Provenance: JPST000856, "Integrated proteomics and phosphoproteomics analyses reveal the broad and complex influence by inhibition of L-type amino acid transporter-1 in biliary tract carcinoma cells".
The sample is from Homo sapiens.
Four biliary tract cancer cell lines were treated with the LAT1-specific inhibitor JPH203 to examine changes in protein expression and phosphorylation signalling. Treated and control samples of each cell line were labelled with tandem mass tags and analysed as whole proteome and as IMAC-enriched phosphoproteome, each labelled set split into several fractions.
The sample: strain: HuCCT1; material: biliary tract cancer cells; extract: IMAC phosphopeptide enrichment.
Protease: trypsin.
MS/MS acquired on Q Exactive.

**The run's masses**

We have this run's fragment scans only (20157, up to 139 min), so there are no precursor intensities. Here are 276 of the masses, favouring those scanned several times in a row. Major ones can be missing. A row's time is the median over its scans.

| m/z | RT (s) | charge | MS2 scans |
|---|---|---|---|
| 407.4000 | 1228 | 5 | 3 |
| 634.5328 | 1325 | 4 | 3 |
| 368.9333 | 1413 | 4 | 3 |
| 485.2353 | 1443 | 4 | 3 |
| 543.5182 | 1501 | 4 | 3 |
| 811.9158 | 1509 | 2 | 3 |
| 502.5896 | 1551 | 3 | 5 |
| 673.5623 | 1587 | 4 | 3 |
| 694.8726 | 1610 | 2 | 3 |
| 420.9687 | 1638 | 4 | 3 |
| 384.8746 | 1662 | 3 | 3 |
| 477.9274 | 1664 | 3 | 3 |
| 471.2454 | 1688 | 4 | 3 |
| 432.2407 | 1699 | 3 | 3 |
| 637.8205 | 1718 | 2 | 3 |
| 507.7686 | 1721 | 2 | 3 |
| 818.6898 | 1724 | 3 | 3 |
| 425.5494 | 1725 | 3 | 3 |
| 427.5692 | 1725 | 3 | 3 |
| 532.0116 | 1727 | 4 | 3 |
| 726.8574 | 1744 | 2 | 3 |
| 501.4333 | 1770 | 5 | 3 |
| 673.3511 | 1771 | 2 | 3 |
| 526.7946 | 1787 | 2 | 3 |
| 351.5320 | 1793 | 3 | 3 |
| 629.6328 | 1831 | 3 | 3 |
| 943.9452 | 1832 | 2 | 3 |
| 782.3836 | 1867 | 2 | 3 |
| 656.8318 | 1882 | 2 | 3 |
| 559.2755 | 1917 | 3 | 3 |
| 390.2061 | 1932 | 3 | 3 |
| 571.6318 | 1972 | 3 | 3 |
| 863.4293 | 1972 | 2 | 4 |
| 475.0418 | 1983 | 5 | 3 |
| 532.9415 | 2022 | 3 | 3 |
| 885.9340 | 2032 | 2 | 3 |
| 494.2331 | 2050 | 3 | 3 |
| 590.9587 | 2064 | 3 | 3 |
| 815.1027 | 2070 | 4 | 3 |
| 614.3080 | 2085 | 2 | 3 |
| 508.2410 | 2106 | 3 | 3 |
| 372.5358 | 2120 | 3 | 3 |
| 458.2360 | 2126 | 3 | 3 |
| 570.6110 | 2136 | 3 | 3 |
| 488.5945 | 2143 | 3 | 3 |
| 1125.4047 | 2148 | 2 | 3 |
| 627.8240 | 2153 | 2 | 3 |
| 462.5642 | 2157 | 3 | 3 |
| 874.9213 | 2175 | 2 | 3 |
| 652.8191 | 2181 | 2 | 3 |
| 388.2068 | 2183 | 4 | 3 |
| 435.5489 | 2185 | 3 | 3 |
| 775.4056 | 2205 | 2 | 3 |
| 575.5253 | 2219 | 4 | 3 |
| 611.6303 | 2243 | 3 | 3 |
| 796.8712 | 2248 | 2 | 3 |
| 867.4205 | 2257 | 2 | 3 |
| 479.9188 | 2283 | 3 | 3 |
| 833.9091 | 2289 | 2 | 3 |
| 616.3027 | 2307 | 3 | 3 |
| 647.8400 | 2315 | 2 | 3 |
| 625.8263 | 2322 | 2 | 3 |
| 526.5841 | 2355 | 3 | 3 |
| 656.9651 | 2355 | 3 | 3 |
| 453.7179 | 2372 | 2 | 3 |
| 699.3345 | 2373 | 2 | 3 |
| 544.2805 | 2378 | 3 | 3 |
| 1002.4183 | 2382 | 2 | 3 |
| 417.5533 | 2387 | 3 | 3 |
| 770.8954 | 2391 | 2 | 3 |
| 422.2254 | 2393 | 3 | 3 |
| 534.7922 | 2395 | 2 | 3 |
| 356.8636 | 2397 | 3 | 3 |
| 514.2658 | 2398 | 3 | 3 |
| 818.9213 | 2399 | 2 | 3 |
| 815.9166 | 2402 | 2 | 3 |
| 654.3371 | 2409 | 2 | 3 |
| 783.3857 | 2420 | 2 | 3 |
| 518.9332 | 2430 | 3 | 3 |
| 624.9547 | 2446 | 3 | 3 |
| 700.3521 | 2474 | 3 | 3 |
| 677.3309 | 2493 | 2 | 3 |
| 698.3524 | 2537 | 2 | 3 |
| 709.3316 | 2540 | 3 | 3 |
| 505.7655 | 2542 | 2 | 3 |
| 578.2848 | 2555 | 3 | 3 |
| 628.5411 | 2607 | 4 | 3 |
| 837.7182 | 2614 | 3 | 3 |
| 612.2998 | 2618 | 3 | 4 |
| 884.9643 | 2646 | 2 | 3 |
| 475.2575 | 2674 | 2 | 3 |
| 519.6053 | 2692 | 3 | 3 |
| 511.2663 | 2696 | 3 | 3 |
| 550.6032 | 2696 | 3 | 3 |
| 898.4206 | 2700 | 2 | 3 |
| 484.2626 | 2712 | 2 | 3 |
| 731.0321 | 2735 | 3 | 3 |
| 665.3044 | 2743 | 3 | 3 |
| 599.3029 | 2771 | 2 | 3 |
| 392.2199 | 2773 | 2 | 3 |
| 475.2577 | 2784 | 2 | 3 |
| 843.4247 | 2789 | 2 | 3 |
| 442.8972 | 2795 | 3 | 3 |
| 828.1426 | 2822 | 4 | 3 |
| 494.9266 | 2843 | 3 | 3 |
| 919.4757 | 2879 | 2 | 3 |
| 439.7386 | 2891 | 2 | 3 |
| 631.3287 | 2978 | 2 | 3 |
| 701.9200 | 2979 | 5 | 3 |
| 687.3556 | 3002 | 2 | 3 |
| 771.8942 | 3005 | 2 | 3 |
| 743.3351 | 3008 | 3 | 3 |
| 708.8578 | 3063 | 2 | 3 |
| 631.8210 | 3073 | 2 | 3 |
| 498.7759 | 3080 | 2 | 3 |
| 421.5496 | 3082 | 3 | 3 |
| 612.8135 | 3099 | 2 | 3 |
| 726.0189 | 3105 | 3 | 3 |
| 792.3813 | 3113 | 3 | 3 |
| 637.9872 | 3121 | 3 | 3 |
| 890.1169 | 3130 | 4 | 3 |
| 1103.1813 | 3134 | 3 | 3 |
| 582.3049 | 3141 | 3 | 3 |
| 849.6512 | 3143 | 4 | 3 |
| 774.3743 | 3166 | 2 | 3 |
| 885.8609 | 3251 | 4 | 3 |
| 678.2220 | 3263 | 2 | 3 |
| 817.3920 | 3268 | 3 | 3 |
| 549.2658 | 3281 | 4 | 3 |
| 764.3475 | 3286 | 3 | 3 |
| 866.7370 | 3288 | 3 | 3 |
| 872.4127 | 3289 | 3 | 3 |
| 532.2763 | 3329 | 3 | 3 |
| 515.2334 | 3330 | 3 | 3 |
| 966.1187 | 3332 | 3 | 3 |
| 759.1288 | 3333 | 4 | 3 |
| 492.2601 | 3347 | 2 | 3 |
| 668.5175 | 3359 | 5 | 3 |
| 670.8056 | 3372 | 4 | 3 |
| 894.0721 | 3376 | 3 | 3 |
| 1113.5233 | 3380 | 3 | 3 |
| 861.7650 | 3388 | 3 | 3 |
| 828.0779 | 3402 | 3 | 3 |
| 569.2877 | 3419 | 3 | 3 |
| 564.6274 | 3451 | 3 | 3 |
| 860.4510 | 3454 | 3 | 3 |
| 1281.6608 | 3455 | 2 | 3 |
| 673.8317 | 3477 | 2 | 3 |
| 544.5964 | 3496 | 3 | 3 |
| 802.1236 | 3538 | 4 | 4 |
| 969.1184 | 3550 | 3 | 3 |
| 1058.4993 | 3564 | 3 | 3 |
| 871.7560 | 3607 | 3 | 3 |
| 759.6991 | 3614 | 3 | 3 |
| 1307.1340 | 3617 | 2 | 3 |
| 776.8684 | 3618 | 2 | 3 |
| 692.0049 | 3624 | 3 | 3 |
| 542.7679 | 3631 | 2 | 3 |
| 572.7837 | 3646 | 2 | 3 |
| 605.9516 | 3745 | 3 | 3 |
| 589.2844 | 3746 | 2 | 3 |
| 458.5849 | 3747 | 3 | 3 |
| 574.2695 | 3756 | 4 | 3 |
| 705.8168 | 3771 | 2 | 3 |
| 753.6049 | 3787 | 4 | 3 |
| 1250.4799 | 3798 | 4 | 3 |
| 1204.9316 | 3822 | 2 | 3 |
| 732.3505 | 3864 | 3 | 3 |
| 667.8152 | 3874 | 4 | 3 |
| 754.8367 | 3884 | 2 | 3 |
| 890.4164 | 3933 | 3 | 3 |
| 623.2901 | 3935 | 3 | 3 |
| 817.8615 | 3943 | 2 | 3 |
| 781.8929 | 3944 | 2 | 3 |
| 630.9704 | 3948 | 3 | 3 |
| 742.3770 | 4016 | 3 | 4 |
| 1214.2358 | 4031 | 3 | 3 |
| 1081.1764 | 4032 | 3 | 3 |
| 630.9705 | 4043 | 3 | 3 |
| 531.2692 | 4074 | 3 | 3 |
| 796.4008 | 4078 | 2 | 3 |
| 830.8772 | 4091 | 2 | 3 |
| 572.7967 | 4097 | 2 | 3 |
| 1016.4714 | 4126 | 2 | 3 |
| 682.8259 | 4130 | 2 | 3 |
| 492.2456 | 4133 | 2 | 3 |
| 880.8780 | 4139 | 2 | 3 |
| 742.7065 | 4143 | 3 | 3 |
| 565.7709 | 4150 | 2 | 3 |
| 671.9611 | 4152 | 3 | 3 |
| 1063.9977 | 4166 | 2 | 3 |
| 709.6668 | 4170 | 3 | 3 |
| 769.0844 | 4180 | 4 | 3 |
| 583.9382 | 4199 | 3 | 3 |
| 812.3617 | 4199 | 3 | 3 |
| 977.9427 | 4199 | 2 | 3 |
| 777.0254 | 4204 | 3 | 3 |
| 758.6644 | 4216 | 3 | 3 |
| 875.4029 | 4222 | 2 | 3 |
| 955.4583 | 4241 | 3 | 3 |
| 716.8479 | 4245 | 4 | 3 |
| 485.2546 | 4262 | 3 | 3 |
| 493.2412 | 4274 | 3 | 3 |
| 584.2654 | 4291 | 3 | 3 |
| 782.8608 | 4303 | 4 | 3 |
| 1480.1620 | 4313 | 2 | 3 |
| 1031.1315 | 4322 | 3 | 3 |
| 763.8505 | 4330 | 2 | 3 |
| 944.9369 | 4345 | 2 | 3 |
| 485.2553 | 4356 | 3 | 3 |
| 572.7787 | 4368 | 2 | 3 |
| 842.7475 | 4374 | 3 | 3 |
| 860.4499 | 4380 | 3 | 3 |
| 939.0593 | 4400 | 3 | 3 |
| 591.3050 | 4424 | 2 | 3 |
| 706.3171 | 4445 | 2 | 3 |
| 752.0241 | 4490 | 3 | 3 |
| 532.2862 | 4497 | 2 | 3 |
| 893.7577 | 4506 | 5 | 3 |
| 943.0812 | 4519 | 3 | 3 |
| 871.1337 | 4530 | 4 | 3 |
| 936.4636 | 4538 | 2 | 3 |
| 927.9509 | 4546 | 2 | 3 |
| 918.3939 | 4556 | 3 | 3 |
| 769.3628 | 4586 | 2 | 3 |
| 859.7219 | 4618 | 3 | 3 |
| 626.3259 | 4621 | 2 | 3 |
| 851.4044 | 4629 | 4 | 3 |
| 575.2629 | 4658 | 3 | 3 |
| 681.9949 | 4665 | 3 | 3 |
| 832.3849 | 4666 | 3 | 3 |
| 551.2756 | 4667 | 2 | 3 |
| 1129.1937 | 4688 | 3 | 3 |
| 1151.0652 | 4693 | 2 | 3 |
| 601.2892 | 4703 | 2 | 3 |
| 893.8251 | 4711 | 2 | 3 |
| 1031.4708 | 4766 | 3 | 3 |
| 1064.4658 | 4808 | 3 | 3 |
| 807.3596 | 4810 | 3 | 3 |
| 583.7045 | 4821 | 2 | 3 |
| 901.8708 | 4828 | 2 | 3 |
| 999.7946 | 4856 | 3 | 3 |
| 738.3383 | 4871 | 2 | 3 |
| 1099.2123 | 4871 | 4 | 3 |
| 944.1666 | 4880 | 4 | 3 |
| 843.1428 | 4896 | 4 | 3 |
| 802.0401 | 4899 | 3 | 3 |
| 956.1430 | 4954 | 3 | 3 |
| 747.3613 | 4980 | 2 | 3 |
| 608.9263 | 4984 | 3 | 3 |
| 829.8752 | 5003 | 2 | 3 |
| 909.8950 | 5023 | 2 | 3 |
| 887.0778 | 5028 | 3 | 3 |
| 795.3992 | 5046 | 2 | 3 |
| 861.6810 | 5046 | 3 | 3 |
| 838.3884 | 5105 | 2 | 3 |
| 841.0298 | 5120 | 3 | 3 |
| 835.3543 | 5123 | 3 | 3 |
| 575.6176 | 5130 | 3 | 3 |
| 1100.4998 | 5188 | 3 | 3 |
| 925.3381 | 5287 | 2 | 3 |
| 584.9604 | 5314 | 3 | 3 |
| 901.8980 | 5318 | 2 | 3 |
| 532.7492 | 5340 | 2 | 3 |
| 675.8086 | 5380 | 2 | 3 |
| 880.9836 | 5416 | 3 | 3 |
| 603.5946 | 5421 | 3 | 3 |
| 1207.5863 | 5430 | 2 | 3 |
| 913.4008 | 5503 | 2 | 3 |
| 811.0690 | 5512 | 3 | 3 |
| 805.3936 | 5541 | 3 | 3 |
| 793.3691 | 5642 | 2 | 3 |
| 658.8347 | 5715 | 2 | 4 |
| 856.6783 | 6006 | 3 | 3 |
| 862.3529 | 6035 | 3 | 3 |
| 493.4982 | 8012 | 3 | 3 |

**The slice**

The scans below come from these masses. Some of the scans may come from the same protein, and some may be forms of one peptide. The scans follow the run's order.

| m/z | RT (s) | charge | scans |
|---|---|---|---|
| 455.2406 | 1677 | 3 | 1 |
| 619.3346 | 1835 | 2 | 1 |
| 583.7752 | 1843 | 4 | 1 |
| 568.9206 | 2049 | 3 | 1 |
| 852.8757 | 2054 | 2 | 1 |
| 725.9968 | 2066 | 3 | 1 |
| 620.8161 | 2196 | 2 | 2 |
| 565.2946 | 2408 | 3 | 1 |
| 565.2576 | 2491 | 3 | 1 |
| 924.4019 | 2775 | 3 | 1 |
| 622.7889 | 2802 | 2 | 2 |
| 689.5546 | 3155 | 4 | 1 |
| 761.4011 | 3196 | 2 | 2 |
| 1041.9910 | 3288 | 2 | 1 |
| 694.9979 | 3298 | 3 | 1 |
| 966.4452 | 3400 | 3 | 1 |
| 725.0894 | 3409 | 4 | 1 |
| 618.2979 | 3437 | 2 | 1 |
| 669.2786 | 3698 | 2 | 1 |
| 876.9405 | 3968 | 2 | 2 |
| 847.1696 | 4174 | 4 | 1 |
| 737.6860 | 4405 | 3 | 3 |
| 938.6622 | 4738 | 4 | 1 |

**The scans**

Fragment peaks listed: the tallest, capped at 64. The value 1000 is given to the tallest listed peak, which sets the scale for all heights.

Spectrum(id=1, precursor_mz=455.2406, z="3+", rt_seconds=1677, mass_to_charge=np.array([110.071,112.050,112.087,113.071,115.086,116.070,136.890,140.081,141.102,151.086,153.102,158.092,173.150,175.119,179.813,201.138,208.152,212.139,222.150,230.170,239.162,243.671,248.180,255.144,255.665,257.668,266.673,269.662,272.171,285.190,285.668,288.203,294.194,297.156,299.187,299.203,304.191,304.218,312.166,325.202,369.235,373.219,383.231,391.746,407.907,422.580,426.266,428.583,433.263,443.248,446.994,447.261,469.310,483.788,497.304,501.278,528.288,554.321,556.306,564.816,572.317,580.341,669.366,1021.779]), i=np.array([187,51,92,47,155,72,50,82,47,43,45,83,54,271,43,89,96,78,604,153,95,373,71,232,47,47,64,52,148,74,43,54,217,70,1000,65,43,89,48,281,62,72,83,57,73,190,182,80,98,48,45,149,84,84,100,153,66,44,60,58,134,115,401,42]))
Peaks accounted for: y1 (175.119) | y2 (272.171) | y3 (373.219) | y4 (501.278) | y5 (572.317) | y6 (669.366) | b2(2+) (222.150) | b3(2+) (257.668) | y1-17 (158.092) | y2-17 (255.144) | b2-17 (426.266) | b3-17 (497.304) | b4-98(2+) (299.187) | b6-98(2+) (383.231) | b7-98(2+) (447.261) | parent-98(3+) (422.580) | internal PAQ (297.156) | imm R-17 (112.087) | intact tag (230.170)
Interpretation: (+229.16)-GRAT(+79.97)PAQTPR (almost certain, 99%)

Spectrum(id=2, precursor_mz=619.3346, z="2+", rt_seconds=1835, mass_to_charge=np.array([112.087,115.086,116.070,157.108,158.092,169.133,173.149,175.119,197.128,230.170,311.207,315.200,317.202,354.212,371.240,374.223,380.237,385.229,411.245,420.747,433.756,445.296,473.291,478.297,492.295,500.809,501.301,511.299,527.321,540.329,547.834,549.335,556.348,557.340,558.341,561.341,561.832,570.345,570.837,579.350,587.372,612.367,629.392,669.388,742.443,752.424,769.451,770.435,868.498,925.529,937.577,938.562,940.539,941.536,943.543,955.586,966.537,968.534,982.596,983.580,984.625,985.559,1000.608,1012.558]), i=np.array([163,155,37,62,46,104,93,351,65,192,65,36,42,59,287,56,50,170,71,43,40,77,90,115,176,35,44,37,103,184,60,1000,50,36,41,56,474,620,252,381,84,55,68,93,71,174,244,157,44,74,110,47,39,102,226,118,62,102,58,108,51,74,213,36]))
Peaks accounted for: y1 (175.119) | y3 (371.240) | b1 (317.202) | b2 (374.223) | b3 (473.291) | b4 (629.392) | b4(2+) (315.200) | y1-18 (157.108) | y1-17 (158.092) | y3-17 (354.212) | y5-98 (511.299) | b4-17 (612.367) | b5-17 (669.388) | b6-98 (769.451) | b6-98(2+) (385.229) | b7-98(2+) (433.756) | a3 (445.296) | parent-98(2+) (570.345) | imm R-17 (112.087) | intact tag (230.170)
Interpretation: (+229.16)-SGVRGT(+79.97)PVR (almost certain, 99%)

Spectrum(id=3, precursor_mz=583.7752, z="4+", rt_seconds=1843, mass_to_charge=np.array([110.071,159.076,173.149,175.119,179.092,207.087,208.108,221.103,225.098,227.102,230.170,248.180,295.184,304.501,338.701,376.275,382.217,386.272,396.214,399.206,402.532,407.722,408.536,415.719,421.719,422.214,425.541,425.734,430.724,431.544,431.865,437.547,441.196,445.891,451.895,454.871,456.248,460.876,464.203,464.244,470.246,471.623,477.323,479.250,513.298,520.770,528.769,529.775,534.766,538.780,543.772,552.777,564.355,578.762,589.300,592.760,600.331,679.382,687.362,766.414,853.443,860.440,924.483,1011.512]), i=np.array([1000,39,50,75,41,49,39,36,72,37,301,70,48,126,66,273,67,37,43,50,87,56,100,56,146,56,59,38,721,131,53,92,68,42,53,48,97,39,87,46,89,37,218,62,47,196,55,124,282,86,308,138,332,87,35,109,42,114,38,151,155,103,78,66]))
Peaks accounted for: y1 (376.275) | y2 (477.323) | y3 (564.355) | y4 (679.382) | y5 (766.414) | y6 (853.443) | y7 (924.483) | y8 (1011.512) | b1 (386.272) | b6(2+) (396.214) | b9(2+) (592.760) | b10(3+) (441.196) | b3-17 (513.298) | b4-17 (600.331) | b5-17 (687.362) | b7-98 (860.440) | b7-98(2+) (430.724) | b8-98(2+) (479.250) | b9-98(2+) (543.772) | internal SA (159.076) | internal HS-18 (207.087) | internal HS (225.098) | internal PE (227.102) | imm H (110.071) | intact tag (230.170)
Interpretation: (+229.16)-RGSSSSS(+79.97)PEHSASSDSTK(+229.16) (highly likely, 95%)

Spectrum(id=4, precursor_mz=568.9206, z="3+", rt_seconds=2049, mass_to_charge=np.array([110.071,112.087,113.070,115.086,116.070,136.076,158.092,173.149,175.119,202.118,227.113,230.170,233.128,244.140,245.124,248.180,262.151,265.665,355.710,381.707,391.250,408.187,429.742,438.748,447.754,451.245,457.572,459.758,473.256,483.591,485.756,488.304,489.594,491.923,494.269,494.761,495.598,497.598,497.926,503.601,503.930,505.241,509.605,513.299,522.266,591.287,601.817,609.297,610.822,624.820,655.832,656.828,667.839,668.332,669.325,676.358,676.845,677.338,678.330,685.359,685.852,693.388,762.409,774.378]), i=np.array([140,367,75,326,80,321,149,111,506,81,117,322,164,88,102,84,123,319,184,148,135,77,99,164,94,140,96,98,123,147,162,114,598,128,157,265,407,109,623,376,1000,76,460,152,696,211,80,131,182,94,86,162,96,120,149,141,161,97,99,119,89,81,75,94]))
Peaks accounted for: y1 (175.119) | y2 (262.151) | y4 (522.266) | b3(2+) (265.665) | b4 (693.388) | y1-17 (158.092) | y2-18 (244.140) | y2-17 (245.124) | y3-17 (408.187) | y4-17 (505.241) | y5-98 (591.287) | b3-17 (513.299) | b4-17 (676.358) | b5-98 (762.409) | b5-98(2+) (381.707) | b6-98(2+) (459.758) | imm R-17 (112.087) | imm Y (136.076) | intact tag (230.170)
Interpretation: (+229.16)-GSRYS(+79.97)RS(+79.97)PYSR (almost certain, 99%)

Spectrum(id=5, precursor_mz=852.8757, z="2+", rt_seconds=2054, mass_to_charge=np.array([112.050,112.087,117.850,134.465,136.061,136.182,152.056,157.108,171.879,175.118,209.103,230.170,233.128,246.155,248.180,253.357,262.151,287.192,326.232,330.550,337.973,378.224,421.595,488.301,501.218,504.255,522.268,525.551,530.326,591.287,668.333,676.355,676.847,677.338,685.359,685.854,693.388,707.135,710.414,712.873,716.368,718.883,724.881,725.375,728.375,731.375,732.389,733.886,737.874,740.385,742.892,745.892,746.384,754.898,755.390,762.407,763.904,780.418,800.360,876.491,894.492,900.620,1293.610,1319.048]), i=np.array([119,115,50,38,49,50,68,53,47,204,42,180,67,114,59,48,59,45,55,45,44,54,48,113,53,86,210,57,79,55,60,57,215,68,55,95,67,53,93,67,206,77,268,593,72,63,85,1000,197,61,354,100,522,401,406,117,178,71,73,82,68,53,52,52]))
The same neutral mass as scan 4, in a different charge state and at about the same time. Shared peaks include that scan's b4, y1, y2 and y4.
Peaks accounted for: y1 (175.118) | y2 (262.151) | y4 (522.268) | b1 (287.192) | b3 (530.326) | b4 (693.388) | y1-18 (157.108) | y4-18 (504.255) | y5-98 (591.287) | b4-17 (676.355) | b5-98 (762.407) | imm R-17 (112.087) | intact tag (230.170)
Interpretation: (+229.16)-GSRYS(+79.97)RS(+79.97)PYSR (highly likely, 85%)

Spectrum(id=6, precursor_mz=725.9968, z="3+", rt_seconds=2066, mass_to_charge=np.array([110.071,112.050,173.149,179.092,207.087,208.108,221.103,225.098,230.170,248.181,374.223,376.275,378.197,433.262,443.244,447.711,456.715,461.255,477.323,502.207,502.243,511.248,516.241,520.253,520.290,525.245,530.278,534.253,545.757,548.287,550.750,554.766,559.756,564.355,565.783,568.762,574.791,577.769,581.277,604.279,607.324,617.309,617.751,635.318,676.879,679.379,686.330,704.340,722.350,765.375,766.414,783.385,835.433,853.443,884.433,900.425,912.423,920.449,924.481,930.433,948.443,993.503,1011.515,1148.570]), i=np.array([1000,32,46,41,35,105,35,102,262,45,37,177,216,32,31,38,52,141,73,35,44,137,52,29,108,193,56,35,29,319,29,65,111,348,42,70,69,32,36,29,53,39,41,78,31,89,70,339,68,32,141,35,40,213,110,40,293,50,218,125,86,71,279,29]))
Against scan 3, this peptide measures about 156.10 Da lighter. Shared peaks include scan 3's y1, y2, y3, y4, y5, y6, y7 and y8.
Peaks accounted for: y1 (376.275) | y2 (477.323) | y3 (564.355) | y4 (679.379) | y5 (766.414) | y6 (853.443) | y7 (924.481) | y8 (1011.515) | y9 (1148.570) | y9(2+) (574.791) | b2 (374.223) | b3 (461.255) | b4 (548.287) | b5 (635.318) | y6-18 (835.433) | y8-18 (993.503) | y9-18(2+) (565.783) | y12-98(2+) (722.350) | b3-18 (443.244) | b4-18 (530.278) | b5-18 (617.309) | b6-98 (704.340) | b8-98 (930.433) | b9-98(2+) (534.253) | b10-98(2+) (577.769) | b10-18(2+) (617.751) | a3 (433.262) | a4 (520.290) | a5 (607.324) | internal HS-18 (207.087) | internal HS (225.098) | imm H (110.071) | intact tag (230.170)
Interpretation: (+229.16)-GSSSSS(+79.97)PEHSASSDSTK(+229.16) (highly likely, 95%)

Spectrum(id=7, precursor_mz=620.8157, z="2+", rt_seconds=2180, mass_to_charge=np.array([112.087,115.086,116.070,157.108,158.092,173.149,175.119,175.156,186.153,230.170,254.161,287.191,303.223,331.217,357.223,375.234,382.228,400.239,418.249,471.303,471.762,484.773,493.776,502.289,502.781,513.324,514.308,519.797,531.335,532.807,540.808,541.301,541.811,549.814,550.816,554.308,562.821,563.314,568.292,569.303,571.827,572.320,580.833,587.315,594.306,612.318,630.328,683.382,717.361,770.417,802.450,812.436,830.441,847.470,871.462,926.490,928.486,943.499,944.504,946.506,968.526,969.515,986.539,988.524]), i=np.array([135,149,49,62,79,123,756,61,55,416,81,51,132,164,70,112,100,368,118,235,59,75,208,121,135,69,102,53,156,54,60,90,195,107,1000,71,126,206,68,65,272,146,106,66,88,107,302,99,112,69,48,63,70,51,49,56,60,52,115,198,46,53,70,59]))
Peaks accounted for: y1 (175.119) | b1 (331.217) | b2 (418.249) | b4 (630.328) | y1-18 (157.108) | y1-17 (158.092) | y4-98 (513.324) | b2-18 (400.239) | b4-18 (612.318) | b6-98 (812.436) | b7-98 (968.526) | b7-98(2+) (484.773) | a1 (303.223) | parent-98(2+) (571.827) | imm R-17 (112.087) | intact tag (230.170)
Interpretation: (+229.16)-TSPDS(+79.97)LRR (about even, 60%); else (+229.16)-TS(+79.97)PDSLRR (less likely, 35%)
Same sequence; the site is what is uncertain.

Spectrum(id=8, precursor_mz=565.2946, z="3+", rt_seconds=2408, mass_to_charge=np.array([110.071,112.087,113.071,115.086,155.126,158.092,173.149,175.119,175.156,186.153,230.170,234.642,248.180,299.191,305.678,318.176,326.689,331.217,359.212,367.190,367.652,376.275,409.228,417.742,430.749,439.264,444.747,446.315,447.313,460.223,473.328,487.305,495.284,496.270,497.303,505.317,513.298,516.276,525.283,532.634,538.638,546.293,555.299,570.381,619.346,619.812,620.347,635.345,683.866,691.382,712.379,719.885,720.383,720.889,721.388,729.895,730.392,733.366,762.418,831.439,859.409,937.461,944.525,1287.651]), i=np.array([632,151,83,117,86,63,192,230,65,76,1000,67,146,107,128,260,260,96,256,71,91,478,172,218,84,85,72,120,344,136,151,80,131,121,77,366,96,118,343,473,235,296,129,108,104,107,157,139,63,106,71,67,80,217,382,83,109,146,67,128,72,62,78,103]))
Peaks accounted for: y1 (376.275) | y2 (505.317) | y3 (620.347) | y4 (691.382) | y5 (762.418) | b1 (359.212) | b2 (496.270) | b3(2+) (326.689) | y2-18 (487.305) | y6-98 (831.439) | y7-98 (944.525) | y9-98(2+) (619.346) | b3-17 (635.345) | b3-17(2+) (318.176) | b5-98(2+) (417.742) | b8-98(2+) (546.293) | a1 (331.217) | parent-98(3+) (532.634) | imm H (110.071) | imm R-17 (112.087) | intact tag (230.170)
Interpretation: (+229.16)-EHRLS(+79.97)AADEK(+229.16) (almost certain, 99%)

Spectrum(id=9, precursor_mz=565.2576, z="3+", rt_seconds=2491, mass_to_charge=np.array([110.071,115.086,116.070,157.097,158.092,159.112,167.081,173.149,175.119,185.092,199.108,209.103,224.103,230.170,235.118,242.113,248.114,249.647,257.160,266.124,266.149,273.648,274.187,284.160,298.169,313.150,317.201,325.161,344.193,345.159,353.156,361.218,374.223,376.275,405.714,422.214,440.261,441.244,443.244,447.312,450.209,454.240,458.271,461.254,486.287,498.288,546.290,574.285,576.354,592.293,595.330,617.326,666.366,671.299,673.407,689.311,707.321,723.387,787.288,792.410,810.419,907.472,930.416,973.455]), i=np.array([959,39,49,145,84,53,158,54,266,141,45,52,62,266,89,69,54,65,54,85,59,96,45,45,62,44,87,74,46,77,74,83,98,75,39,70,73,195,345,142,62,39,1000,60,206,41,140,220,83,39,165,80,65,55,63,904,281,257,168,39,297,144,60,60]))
Peaks accounted for: y1 (175.119) | y2 (274.187) | y3 (361.218) | y4 (458.271) | y5 (595.330) | y5(2+) (298.169) | y6 (666.366) | y7 (723.387) | y8 (810.419) | y8(2+) (405.714) | y9 (907.472) | y9(2+) (454.240) | b1 (317.201) | b2 (374.223) | b5 (787.288) | y1-17 (158.092) | y2-17 (257.160) | y3-17 (344.193) | y4-18 (440.261) | y4-17 (441.244) | y8-18 (792.410) | b3-98 (443.244) | b4-98 (574.285) | b5-98 (689.311) | b8-98 (930.416) | internal PS-28 (157.097) | internal PS-18 (167.081) | internal PS (185.092) | internal AH (209.103) | internal PSG-18 (224.103) | internal HP (235.118) | internal PSG (242.113) | internal GAH (266.124) | internal PSV-18 (266.149) | internal PSV (284.160) | internal PSGA (313.150) | internal SGAH (353.156) | internal PSGAH (450.209) | imm H (110.071) | intact tag (230.170)
Interpretation: (+229.16)-SGS(+79.97)MDPSGAHPSVR (almost certain, 99%)

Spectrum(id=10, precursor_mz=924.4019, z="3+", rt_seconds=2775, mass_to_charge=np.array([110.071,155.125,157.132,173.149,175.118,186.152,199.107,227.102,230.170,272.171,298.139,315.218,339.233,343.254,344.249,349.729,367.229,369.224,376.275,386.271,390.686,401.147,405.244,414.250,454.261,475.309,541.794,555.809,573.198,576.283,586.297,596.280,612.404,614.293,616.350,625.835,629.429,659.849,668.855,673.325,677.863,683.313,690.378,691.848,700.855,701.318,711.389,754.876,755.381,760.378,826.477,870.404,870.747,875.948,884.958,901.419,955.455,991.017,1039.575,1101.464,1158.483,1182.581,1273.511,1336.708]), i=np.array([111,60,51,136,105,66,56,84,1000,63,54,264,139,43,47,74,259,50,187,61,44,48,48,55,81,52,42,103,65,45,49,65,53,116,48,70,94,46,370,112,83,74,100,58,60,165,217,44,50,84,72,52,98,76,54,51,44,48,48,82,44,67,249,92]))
Peaks accounted for: y1 (376.275) | y3 (629.429) | y3(2+) (315.218) | b1 (367.229) | b2 (454.261) | b3 (614.293) | b4 (701.318) | b8 (1101.464) | b9 (1158.483) | b10 (1273.511) | y3-17 (612.404) | y4-98(2+) (349.729) | y5-98(2+) (414.250) | y10-98(2+) (700.855) | b3-18 (596.280) | b4-18 (683.313) | b5-18(2+) (390.686) | a1 (339.233) | a3 (586.297) | a4 (673.325) | internal PEA (298.139) | internal PMGD (401.147) | internal PMGDGD (573.198) | imm H (110.071) | intact tag (230.170)
Interpretation: (+229.16)-HSC(+57.02)SPMGDGDPEAM(+15.99)EES(+79.97)PRK(+229.16) (almost certain, 99%)

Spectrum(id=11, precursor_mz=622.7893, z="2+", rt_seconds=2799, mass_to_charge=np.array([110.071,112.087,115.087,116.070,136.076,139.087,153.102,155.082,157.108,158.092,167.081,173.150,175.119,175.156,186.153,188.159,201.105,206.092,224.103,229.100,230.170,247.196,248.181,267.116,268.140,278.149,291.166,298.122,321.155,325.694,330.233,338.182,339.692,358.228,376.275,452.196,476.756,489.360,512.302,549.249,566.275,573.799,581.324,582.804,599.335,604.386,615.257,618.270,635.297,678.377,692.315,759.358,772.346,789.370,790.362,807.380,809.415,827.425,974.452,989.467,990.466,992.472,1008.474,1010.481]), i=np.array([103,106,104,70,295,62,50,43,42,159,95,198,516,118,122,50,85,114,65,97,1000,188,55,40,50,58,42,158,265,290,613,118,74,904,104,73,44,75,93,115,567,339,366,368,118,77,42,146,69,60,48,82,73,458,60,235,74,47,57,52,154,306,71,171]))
Peaks accounted for: y1 (175.119) | y2 (338.182) | y4 (566.275) | b1 (358.228) | b3 (512.302) | y1-18 (157.108) | y1-17 (158.092) | y2-17 (321.155) | y3-17 (452.196) | y4-17 (549.249) | y5-98 (635.297) | y6-98 (692.315) | y7-98 (789.370) | b4-98 (581.324) | b5-98 (678.377) | b6-98 (809.415) | a1 (330.233) | parent-98(2+) (573.799) | internal PG (155.082) | internal PM-28 (201.105) | internal PM (229.100) | imm R-17 (112.087) | imm Y (136.076) | intact tag (230.170)
Interpretation: (+229.16)-QPGS(+79.97)PMYR (almost certain, 99%)

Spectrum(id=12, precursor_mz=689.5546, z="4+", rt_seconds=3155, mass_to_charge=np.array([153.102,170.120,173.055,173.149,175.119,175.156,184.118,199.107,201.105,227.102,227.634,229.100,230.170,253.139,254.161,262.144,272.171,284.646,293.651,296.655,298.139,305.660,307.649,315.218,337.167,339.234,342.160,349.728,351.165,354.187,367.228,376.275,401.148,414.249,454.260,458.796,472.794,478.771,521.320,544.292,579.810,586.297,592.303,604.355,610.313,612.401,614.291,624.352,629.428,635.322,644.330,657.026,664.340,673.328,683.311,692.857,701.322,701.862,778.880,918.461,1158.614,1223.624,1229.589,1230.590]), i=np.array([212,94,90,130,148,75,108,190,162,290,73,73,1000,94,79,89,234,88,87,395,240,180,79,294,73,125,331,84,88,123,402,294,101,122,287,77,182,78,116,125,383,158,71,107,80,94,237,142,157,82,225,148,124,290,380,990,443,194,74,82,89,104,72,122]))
Against scan 10, this peptide measures about 15.99 Da lighter. Recurring here: that scan's b1, b2, b3, b4, y1, y3 and y3(2+).
Peaks accounted for: y1 (376.275) | y3 (629.428) | y3(2+) (315.218) | b1 (367.228) | b1(2+) (184.118) | b2 (454.260) | b2(2+) (227.634) | b3 (614.291) | b3(2+) (307.649) | b4 (701.322) | b4(2+) (351.165) | y3-17 (612.401) | y4-98(2+) (349.728) | y5-98(2+) (414.249) | y6-98(2+) (478.771) | y7-98(2+) (544.292) | y8-98 (1158.614) | y8-98(2+) (579.810) | y9-98(2+) (644.330) | y10-98(2+) (692.857) | y12-98(2+) (778.880) | b4-18 (683.311) | b4-18(2+) (342.160) | a1 (339.234) | a3 (586.297) | a4 (673.328) | internal GD (173.055) | internal PE-28 (199.107) | internal PM-28 (201.105) | internal PE (227.102) | internal PM (229.100) | internal PR (254.161) | internal PEA (298.139) | internal PMGD (401.148) | intact tag (230.170)
Interpretation: (+229.16)-HSC(+57.02)SPMGDGDPEAMEES(+79.97)PRK(+229.16) (almost certain, 99%)

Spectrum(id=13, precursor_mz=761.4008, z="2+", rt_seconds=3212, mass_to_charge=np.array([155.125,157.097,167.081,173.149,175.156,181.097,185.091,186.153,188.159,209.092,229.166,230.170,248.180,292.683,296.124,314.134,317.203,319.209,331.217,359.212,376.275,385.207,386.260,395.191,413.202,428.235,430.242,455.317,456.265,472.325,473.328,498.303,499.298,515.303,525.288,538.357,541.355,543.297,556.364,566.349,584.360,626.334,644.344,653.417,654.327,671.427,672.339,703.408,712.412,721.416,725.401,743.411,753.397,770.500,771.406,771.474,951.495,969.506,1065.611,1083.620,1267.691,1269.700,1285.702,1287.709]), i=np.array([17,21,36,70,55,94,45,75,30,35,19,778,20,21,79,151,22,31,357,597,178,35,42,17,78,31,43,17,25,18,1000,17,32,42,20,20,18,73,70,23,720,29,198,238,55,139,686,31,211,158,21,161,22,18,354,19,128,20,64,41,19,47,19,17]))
Peaks accounted for: y1 (376.275) | y2 (473.328) | b1 (359.212) | b2 (456.265) | b3 (543.297) | b4 (672.339) | b5 (771.406) | y2-18 (455.317) | y3-98 (556.364) | y4-98 (653.417) | y8-98 (1065.611) | b3-18 (525.288) | b4-18 (654.327) | b5-18 (753.397) | b7-98 (951.495) | a1 (331.217) | a3 (515.303) | a4 (644.344) | a5 (743.411) | parent-98(2+) (712.412) | internal PS-28 (157.097) | internal PS-18 (167.081) | internal PS (185.091) | internal PSE-18 (296.124) | internal PSE (314.134) | internal PSEV (413.202) | intact tag (230.170)
Interpretation: (+229.16)-EPSEVPT(+79.97)PK(+229.16) (almost certain, 99%)

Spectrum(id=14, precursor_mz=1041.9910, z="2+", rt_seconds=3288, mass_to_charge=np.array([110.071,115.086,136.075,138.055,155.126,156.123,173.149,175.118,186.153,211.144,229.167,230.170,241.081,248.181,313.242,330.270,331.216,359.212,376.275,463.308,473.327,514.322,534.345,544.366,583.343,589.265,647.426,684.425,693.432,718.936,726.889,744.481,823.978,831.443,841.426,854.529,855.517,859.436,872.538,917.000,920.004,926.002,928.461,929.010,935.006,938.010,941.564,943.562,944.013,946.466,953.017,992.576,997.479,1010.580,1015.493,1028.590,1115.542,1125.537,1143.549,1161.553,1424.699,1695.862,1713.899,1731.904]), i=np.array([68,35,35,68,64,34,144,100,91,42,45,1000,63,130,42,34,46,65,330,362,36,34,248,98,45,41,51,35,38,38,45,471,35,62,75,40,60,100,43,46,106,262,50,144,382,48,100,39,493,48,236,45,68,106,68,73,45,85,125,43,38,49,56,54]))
Peaks accounted for: y1 (376.275) | y2 (463.308) | y3 (534.345) | y4 (647.426) | y5 (744.481) | y6 (872.538) | y6-18 (854.529) | y6-17 (855.517) | y7-98 (941.564) | y8-98 (1028.590) | y9-98(2+) (693.432) | y12-98(2+) (823.978) | b2-98 (241.081) | b6-98 (859.436) | b7-98 (946.466) | intact tag (230.170)
Interpretation: (+42.01)-S(+79.97)ESSSK(+229.16)SS(+79.97)QPLASK(+229.16) (highly likely, 90%)

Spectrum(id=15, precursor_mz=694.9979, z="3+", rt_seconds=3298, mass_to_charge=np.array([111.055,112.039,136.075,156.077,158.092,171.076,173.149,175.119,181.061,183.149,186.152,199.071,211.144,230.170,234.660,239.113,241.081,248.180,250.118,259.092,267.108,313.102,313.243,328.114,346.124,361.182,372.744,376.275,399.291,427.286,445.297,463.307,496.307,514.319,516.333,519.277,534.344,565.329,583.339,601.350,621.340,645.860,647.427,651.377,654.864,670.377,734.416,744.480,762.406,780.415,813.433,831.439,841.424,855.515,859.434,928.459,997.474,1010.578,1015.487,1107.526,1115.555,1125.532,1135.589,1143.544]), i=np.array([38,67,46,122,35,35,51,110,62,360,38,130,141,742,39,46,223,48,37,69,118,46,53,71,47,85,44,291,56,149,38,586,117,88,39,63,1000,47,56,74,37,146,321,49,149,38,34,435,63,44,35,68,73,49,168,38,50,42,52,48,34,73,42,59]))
Peaks accounted for: y1 (376.275) | y2 (463.307) | y3 (534.344) | y4 (647.427) | y5 (744.480) | y5(2+) (372.744) | b2 (259.092) | b3 (346.124) | y2-18 (445.297) | y3-18 (516.333) | y6-17 (855.515) | b2-18 (241.081) | b3-18 (328.114) | b6-98 (859.434) | internal PL-28 (183.149) | internal PL (211.144) | intact tag (230.170)
Interpretation: (+42.01)-SESS(+79.97)SK(+229.16)SS(+79.97)QPLASK(+229.16) (less likely, 30%); else (+42.01)-SESS(+79.97)SK(+229.16)S(+79.97)SQPLASK(+229.16) (less likely, 25%); else (+42.01)-SESSS(+79.97)K(+229.16)SS(+79.97)QPLASK(+229.16) (less likely, 15%); else (+42.01)-SESSS(+79.97)K(+229.16)S(+79.97)SQPLASK(+229.16) (less likely, 10%)
Same sequence; the site is what is uncertain.

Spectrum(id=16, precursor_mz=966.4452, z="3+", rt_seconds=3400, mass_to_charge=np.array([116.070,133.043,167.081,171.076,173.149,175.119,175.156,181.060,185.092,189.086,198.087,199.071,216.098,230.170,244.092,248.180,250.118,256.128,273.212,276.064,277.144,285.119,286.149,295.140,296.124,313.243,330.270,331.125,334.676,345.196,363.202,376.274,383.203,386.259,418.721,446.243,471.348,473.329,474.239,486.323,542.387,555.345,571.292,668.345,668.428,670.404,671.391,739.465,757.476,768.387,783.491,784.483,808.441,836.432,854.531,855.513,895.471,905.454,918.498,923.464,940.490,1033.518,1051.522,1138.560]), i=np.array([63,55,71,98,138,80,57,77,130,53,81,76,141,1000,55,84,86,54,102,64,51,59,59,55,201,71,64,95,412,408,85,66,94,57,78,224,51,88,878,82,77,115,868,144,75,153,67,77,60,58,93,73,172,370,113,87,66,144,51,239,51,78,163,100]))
Peaks accounted for: y1 (116.070) | y4 (768.387) | b1 (345.196) | b2 (474.239) | b3 (571.292) | b4 (668.345) | b6 (836.432) | b7 (923.464) | b8 (1051.522) | b9 (1138.560) | y2-98 (185.092) | y4-98 (670.404) | y5-98 (783.491) | y6-98 (854.531) | b7-18 (905.454) | b8-18 (1033.518) | a2 (446.243) | a6 (808.441) | a7 (895.471) | internal ST-18 (171.076) | internal ST (189.086) | internal SQ-18 (198.087) | internal SQ (216.098) | internal QD (244.092) | internal PAS (256.128) | internal DC(+57.02) (276.064) | internal SQD (331.125) | internal PPPA (363.202) | internal LK(+229.16) (471.348) | internal K(+229.16)Q (486.323) | internal ALK(+229.16) (542.387) | imm C(cam) (133.043) | intact tag (230.170)
Interpretation: (+229.16)-DEPPPASQSTSQDC(+57.02)SQALK(+229.16)QS(+79.97)P picked at isotope +1 (almost certain, 99%)

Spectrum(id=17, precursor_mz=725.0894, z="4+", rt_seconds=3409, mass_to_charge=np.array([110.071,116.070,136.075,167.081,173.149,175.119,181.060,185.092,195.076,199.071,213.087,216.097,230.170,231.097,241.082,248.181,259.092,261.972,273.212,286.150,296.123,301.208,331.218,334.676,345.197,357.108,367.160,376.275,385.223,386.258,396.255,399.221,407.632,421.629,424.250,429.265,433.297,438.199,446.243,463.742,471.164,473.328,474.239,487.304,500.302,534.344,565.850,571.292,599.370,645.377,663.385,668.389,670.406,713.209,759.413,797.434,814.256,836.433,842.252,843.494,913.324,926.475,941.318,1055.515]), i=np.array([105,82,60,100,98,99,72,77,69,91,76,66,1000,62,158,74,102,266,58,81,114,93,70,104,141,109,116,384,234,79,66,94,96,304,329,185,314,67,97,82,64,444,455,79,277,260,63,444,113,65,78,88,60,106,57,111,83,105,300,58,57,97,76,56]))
Peaks accounted for: y1 (116.070) | b1 (345.197) | b2 (474.239) | b3 (571.292) | b6 (836.433) | y2-98 (185.092) | y4-98 (670.406) | a2 (446.243) | intact tag (230.170)
Interpretation: (+229.16)-DEPPPASQSTSQDC(+57.02)SQALK(+229.16)QS(+79.97)P picked at isotope +1 (more likely than not, 65%); else (+229.16)-DEPPPAS(+79.97)QSTSQDC(+57.02)SQALK(+229.16)QSP picked at isotope +1 (less likely, 5%)
Same sequence; the site is what is uncertain.

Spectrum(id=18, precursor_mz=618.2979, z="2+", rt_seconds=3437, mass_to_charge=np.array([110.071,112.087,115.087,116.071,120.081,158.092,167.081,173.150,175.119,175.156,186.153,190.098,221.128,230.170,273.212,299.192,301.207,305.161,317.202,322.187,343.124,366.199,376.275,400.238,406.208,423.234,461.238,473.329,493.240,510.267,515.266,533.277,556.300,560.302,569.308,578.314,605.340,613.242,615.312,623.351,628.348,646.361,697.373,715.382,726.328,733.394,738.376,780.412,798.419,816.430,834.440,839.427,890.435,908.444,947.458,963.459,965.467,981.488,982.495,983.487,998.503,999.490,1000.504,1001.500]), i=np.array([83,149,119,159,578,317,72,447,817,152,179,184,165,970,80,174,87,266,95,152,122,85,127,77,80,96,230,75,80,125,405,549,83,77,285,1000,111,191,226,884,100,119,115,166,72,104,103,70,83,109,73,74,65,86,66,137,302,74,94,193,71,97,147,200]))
Peaks accounted for: y1 (175.119) | y2 (322.187) | y3 (423.234) | y4 (510.267) | y5 (623.351) | y6 (738.376) | y7 (839.427) | b3 (613.242) | b4 (726.328) | y1-17 (158.092) | y2-17 (305.161) | y3-17 (406.208) | y4-17 (493.240) | y5-18 (605.340) | b2-98 (400.238) | b3-98 (515.266) | b4-98 (628.348) | b5-98 (715.382) | b6-98 (816.430) | parent-98(2+) (569.308) | imm R-17 (112.087) | imm F (120.081) | intact tag (230.170)
Interpretation: (+229.16)-S(+79.97)TDISTFR (more likely than not, 65%); else (+229.16)-ST(+79.97)DISTFR (less likely, 35%)
Same sequence; the site is what is uncertain.

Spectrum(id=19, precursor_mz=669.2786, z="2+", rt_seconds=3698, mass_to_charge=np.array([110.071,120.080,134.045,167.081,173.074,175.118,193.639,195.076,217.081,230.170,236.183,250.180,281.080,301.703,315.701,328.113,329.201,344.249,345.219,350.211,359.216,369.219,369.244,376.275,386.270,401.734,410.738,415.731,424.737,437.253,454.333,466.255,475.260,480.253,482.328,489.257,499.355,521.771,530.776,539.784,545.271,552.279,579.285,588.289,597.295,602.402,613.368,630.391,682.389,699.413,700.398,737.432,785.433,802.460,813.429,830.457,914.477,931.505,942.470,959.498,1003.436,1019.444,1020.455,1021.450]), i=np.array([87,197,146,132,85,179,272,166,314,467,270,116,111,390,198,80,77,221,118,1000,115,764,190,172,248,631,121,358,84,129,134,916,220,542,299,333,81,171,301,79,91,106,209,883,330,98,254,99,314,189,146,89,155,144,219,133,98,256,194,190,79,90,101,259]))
Peaks accounted for: y1 (134.045) | y2 (281.080) | b1 (386.270) | b2 (499.355) | b3 (630.391) | y2-64 (217.081) | b2-17 (482.328) | b3-17 (613.368) | b4-98 (699.413) | b4-98(2+) (350.211) | b5-98 (830.457) | b5-98(2+) (415.731) | b6-98 (959.498) | b6-98(2+) (480.253) | a3 (602.402) | intact tag (230.170)
Interpretation: (+229.16)-RLMS(+79.97)MEM(+15.99)D (almost certain, 99%)

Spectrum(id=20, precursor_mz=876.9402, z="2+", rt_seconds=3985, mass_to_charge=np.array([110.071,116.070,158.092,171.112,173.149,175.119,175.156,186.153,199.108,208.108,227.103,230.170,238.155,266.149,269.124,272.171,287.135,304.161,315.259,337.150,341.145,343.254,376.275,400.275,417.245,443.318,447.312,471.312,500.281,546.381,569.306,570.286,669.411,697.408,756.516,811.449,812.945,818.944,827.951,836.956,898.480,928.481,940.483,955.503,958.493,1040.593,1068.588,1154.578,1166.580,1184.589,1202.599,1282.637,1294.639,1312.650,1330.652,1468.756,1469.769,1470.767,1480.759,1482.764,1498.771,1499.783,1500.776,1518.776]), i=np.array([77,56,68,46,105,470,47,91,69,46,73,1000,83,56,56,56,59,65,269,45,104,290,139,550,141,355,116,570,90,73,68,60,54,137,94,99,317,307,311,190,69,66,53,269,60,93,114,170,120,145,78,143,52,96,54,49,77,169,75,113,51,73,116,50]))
Peaks accounted for: y1 (175.119) | y2 (304.161) | y3 (417.245) | b1 (343.254) | b2 (400.275) | b3 (471.312) | b5 (697.408) | b6 (811.449) | b7 (898.480) | b8 (955.503) | b9 (1068.588) | y1-17 (158.092) | y2-17 (287.135) | y4-98 (500.281) | y9-98 (958.493) | y11-98 (1184.589) | y13-98 (1312.650) | a1 (315.259) | a3 (443.318) | a5 (669.411) | a9 (1040.593) | parent-98(2+) (827.951) | internal GI (171.112) | internal PE-28 (199.108) | internal PE (227.103) | internal PEN (341.145) | intact tag (230.170)
Interpretation: (+229.16)-LGAPENSGIST(+79.97)LER (highly likely, 85%); else (+229.16)-LGAPENSGIS(+79.97)TLER (less likely, 10%)
Same sequence; the site is what is uncertain.

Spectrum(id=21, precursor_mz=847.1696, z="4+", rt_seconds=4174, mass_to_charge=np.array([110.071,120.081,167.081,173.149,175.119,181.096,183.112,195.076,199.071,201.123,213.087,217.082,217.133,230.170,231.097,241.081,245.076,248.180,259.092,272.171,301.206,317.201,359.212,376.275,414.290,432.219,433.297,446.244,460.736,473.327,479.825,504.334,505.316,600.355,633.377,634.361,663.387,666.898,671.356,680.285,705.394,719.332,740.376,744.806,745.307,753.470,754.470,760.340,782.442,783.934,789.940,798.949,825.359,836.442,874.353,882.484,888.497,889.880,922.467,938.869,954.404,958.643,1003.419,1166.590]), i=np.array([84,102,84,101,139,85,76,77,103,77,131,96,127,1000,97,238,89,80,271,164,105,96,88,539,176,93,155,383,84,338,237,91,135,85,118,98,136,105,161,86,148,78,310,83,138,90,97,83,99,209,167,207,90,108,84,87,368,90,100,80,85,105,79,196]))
Peaks accounted for: y1 (376.275) | y2 (433.297) | y4 (663.387) | y6 (888.497) | y8(2+) (666.898) | b1 (317.201) | b2 (446.244) | b4 (671.356) | y17-18(2+) (1166.590) | b5-98 (740.376) | intact tag (230.170)
Interpretation: (+229.16)-SEPQS(+79.97)PTEELSEAETESK(+229.16)PQTEGK(+229.16) (more likely than not, 80%); else (+229.16)-SEPQSPTEELS(+79.97)EAETESK(+229.16)PQTEGK(+229.16) (less likely, 5%)
Same sequence; the site is what is uncertain.

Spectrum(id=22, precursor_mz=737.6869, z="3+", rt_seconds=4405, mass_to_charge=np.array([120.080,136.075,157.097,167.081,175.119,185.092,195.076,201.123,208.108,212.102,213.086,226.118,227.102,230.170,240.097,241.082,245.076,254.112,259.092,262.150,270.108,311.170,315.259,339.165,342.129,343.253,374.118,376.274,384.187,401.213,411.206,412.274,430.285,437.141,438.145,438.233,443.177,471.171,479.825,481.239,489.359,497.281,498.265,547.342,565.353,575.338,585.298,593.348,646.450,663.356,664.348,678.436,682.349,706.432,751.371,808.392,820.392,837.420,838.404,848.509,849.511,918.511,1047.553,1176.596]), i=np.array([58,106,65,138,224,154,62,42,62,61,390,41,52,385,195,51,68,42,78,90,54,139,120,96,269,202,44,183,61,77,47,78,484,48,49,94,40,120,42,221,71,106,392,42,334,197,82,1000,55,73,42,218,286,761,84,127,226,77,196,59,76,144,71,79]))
Peaks accounted for: nothing assigned
Interpretation: unidentified

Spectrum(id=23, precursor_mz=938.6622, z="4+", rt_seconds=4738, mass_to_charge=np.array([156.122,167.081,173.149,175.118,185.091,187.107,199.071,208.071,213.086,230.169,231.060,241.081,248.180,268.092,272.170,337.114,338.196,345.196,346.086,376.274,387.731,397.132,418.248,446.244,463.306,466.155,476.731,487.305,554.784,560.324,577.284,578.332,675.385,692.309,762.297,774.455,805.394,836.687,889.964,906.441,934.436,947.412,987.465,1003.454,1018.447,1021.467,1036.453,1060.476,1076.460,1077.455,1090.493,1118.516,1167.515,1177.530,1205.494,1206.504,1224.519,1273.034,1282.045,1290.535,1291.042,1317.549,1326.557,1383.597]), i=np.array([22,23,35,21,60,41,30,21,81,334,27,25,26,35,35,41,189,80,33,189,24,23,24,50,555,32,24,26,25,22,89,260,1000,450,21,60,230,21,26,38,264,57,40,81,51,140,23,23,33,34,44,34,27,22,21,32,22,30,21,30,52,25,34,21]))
Peaks accounted for: y1 (376.274) | y2 (463.306) | y3 (578.332) | y4 (675.385) | y4(2+) (338.196) | y5 (774.455) | y5(2+) (387.731) | b1 (345.196) | b2 (446.244) | y3-18 (560.324) | a2 (418.248) | internal PD-28 (185.091) | internal PD (213.086) | internal DD (231.060) | internal DDD (346.086) | internal EK(+229.16) (487.305) | intact tag (230.169)
Interpretation: (+229.16)-DTM(+15.99)DLES(+79.97)SS(+79.97)SEEEK(+229.16)EDDDDALVPDSK(+229.16) picked at isotope +2 (less likely, 20%); else (+229.16)-DTM(+15.99)DLES(+79.97)SSS(+79.97)EEEK(+229.16)EDDDDALVPDSK(+229.16) picked at isotope +2 (less likely, 15%); else (+229.16)-DTM(+15.99)DLES(+79.97)S(+79.97)SSEEEK(+229.16)EDDDDALVPDSK(+229.16) picked at isotope +2 (less likely, 15%); else (+229.16)-DTM(+15.99)DLESS(+79.97)SS(+79.97)EEEK(+229.16)EDDDDALVPDSK(+229.16) picked at isotope +2 (less likely, 10%)
Same sequence; the site is what is uncertain.

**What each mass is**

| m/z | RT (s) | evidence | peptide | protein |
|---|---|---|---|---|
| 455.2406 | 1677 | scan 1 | (+229.16)-GRAT(+79.97)PAQTPR | MCM4 |
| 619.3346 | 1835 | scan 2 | (+229.16)-SGVRGT(+79.97)PVR | MCM4 |
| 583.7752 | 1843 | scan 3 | (+229.16)-RGSSSSS(+79.97)PEHSASSDSTK(+229.16) | USP36 |
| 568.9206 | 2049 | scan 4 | (+229.16)-GSRYS(+79.97)RS(+79.97)PYSR | SRSF8 |
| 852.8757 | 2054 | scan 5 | (+229.16)-GSRYS(+79.97)RS(+79.97)PYSR | SRSF8 |
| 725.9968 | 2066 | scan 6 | (+229.16)-GSSSSS(+79.97)PEHSASSDSTK(+229.16) | USP36 |
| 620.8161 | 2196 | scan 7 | (+229.16)-TSPDS(+79.97)LRR (site uncertain) | SRSF8 |
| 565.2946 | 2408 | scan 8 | (+229.16)-EHRLS(+79.97)AADEK(+229.16) | MIA3 |
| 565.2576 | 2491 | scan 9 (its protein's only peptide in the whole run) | (+229.16)-SGS(+79.97)MDPSGAHPSVR | KHDRBS1 (rests on one peptide) |
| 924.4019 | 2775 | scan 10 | (+229.16)-HSC(+57.02)SPMGDGDPEAM(+15.99)EES(+79.97)PRK(+229.16) | USP36 |
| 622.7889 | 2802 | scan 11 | (+229.16)-QPGS(+79.97)PMYR | USP36 |
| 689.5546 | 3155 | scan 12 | (+229.16)-HSC(+57.02)SPMGDGDPEAMEES(+79.97)PRK(+229.16) | USP36 |
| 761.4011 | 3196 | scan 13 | (+229.16)-EPSEVPT(+79.97)PK(+229.16) | HMGA1 |
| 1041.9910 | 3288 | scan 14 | (+42.01)-S(+79.97)ESSSK(+229.16)SS(+79.97)QPLASK(+229.16) | HMGA1 |
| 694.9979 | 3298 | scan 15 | (+42.01)-SESS(+79.97)SK(+229.16)SS(+79.97)QPLASK(+229.16) (only a guess) | HMGA1, if the peptide is right |
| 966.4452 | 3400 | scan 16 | (+229.16)-DEPPPASQSTSQDC(+57.02)SQALK(+229.16)QS(+79.97)P picked at isotope +1 | MIA3 |
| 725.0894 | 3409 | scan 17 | (+229.16)-DEPPPASQSTSQDC(+57.02)SQALK(+229.16)QS(+79.97)P picked at isotope +1 (uncertain) | MIA3, if the peptide is right |
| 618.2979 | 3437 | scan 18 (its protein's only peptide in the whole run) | (+229.16)-S(+79.97)TDISTFR (site uncertain) | GHDC (rests on one peptide) |
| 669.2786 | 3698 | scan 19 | (+229.16)-RLMS(+79.97)MEM(+15.99)D | PTGFRN |
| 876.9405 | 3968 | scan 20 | (+229.16)-LGAPENSGIST(+79.97)LER (site uncertain) | FARP1 |
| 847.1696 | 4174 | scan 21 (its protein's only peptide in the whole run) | (+229.16)-SEPQS(+79.97)PTEELSEAETESK(+229.16)PQTEGK(+229.16) (site uncertain) | SNX19 (rests on one peptide) |
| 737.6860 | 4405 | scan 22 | unassigned | - |
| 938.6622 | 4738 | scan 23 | (+229.16)-DTM(+15.99)DLES(+79.97)SS(+79.97)SEEEK(+229.16)EDDDDALVPDSK(+229.16) picked at isotope +2 (only a guess) | MIA3, if the peptide is right |

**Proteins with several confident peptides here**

- Scans 1 and 2: 2 peptides of DNA replication licensing factor MCM4 (MCM4, P33991). These scans cover residues 16-25 and 105-113 of its 863 residues.
- Scans 3, 6, 10, 11 and 12: 4 peptides of Ubiquitin carboxyl-terminal hydrolase 36 (USP36, Q9P275). These scans cover residues 608-625, 868-875 and 936-955 of its 1123 residues.
- Scans 4, 5 and 7: 2 peptides of Serine/arginine-rich splicing factor 8 (SRSF8, Q9BRL6). These scans cover residues 25-32 and 152-162 of its 282 residues.
- Scans 8 and 16: 2 peptides of Transport and Golgi organization protein 1 homolog (MIA3, Q5JRA6). These scans cover residues 1549-1558 and 1886-1907 of its 1907 residues. Scans 17 and 23 may belong here too.
- Scans 13 and 14: 2 peptides of High mobility group protein HMG-I/HMG-Y (HMGA1, P17096). These scans cover residues 2-15 and 47-55 of its 107 residues. Scan 15 may belong here too.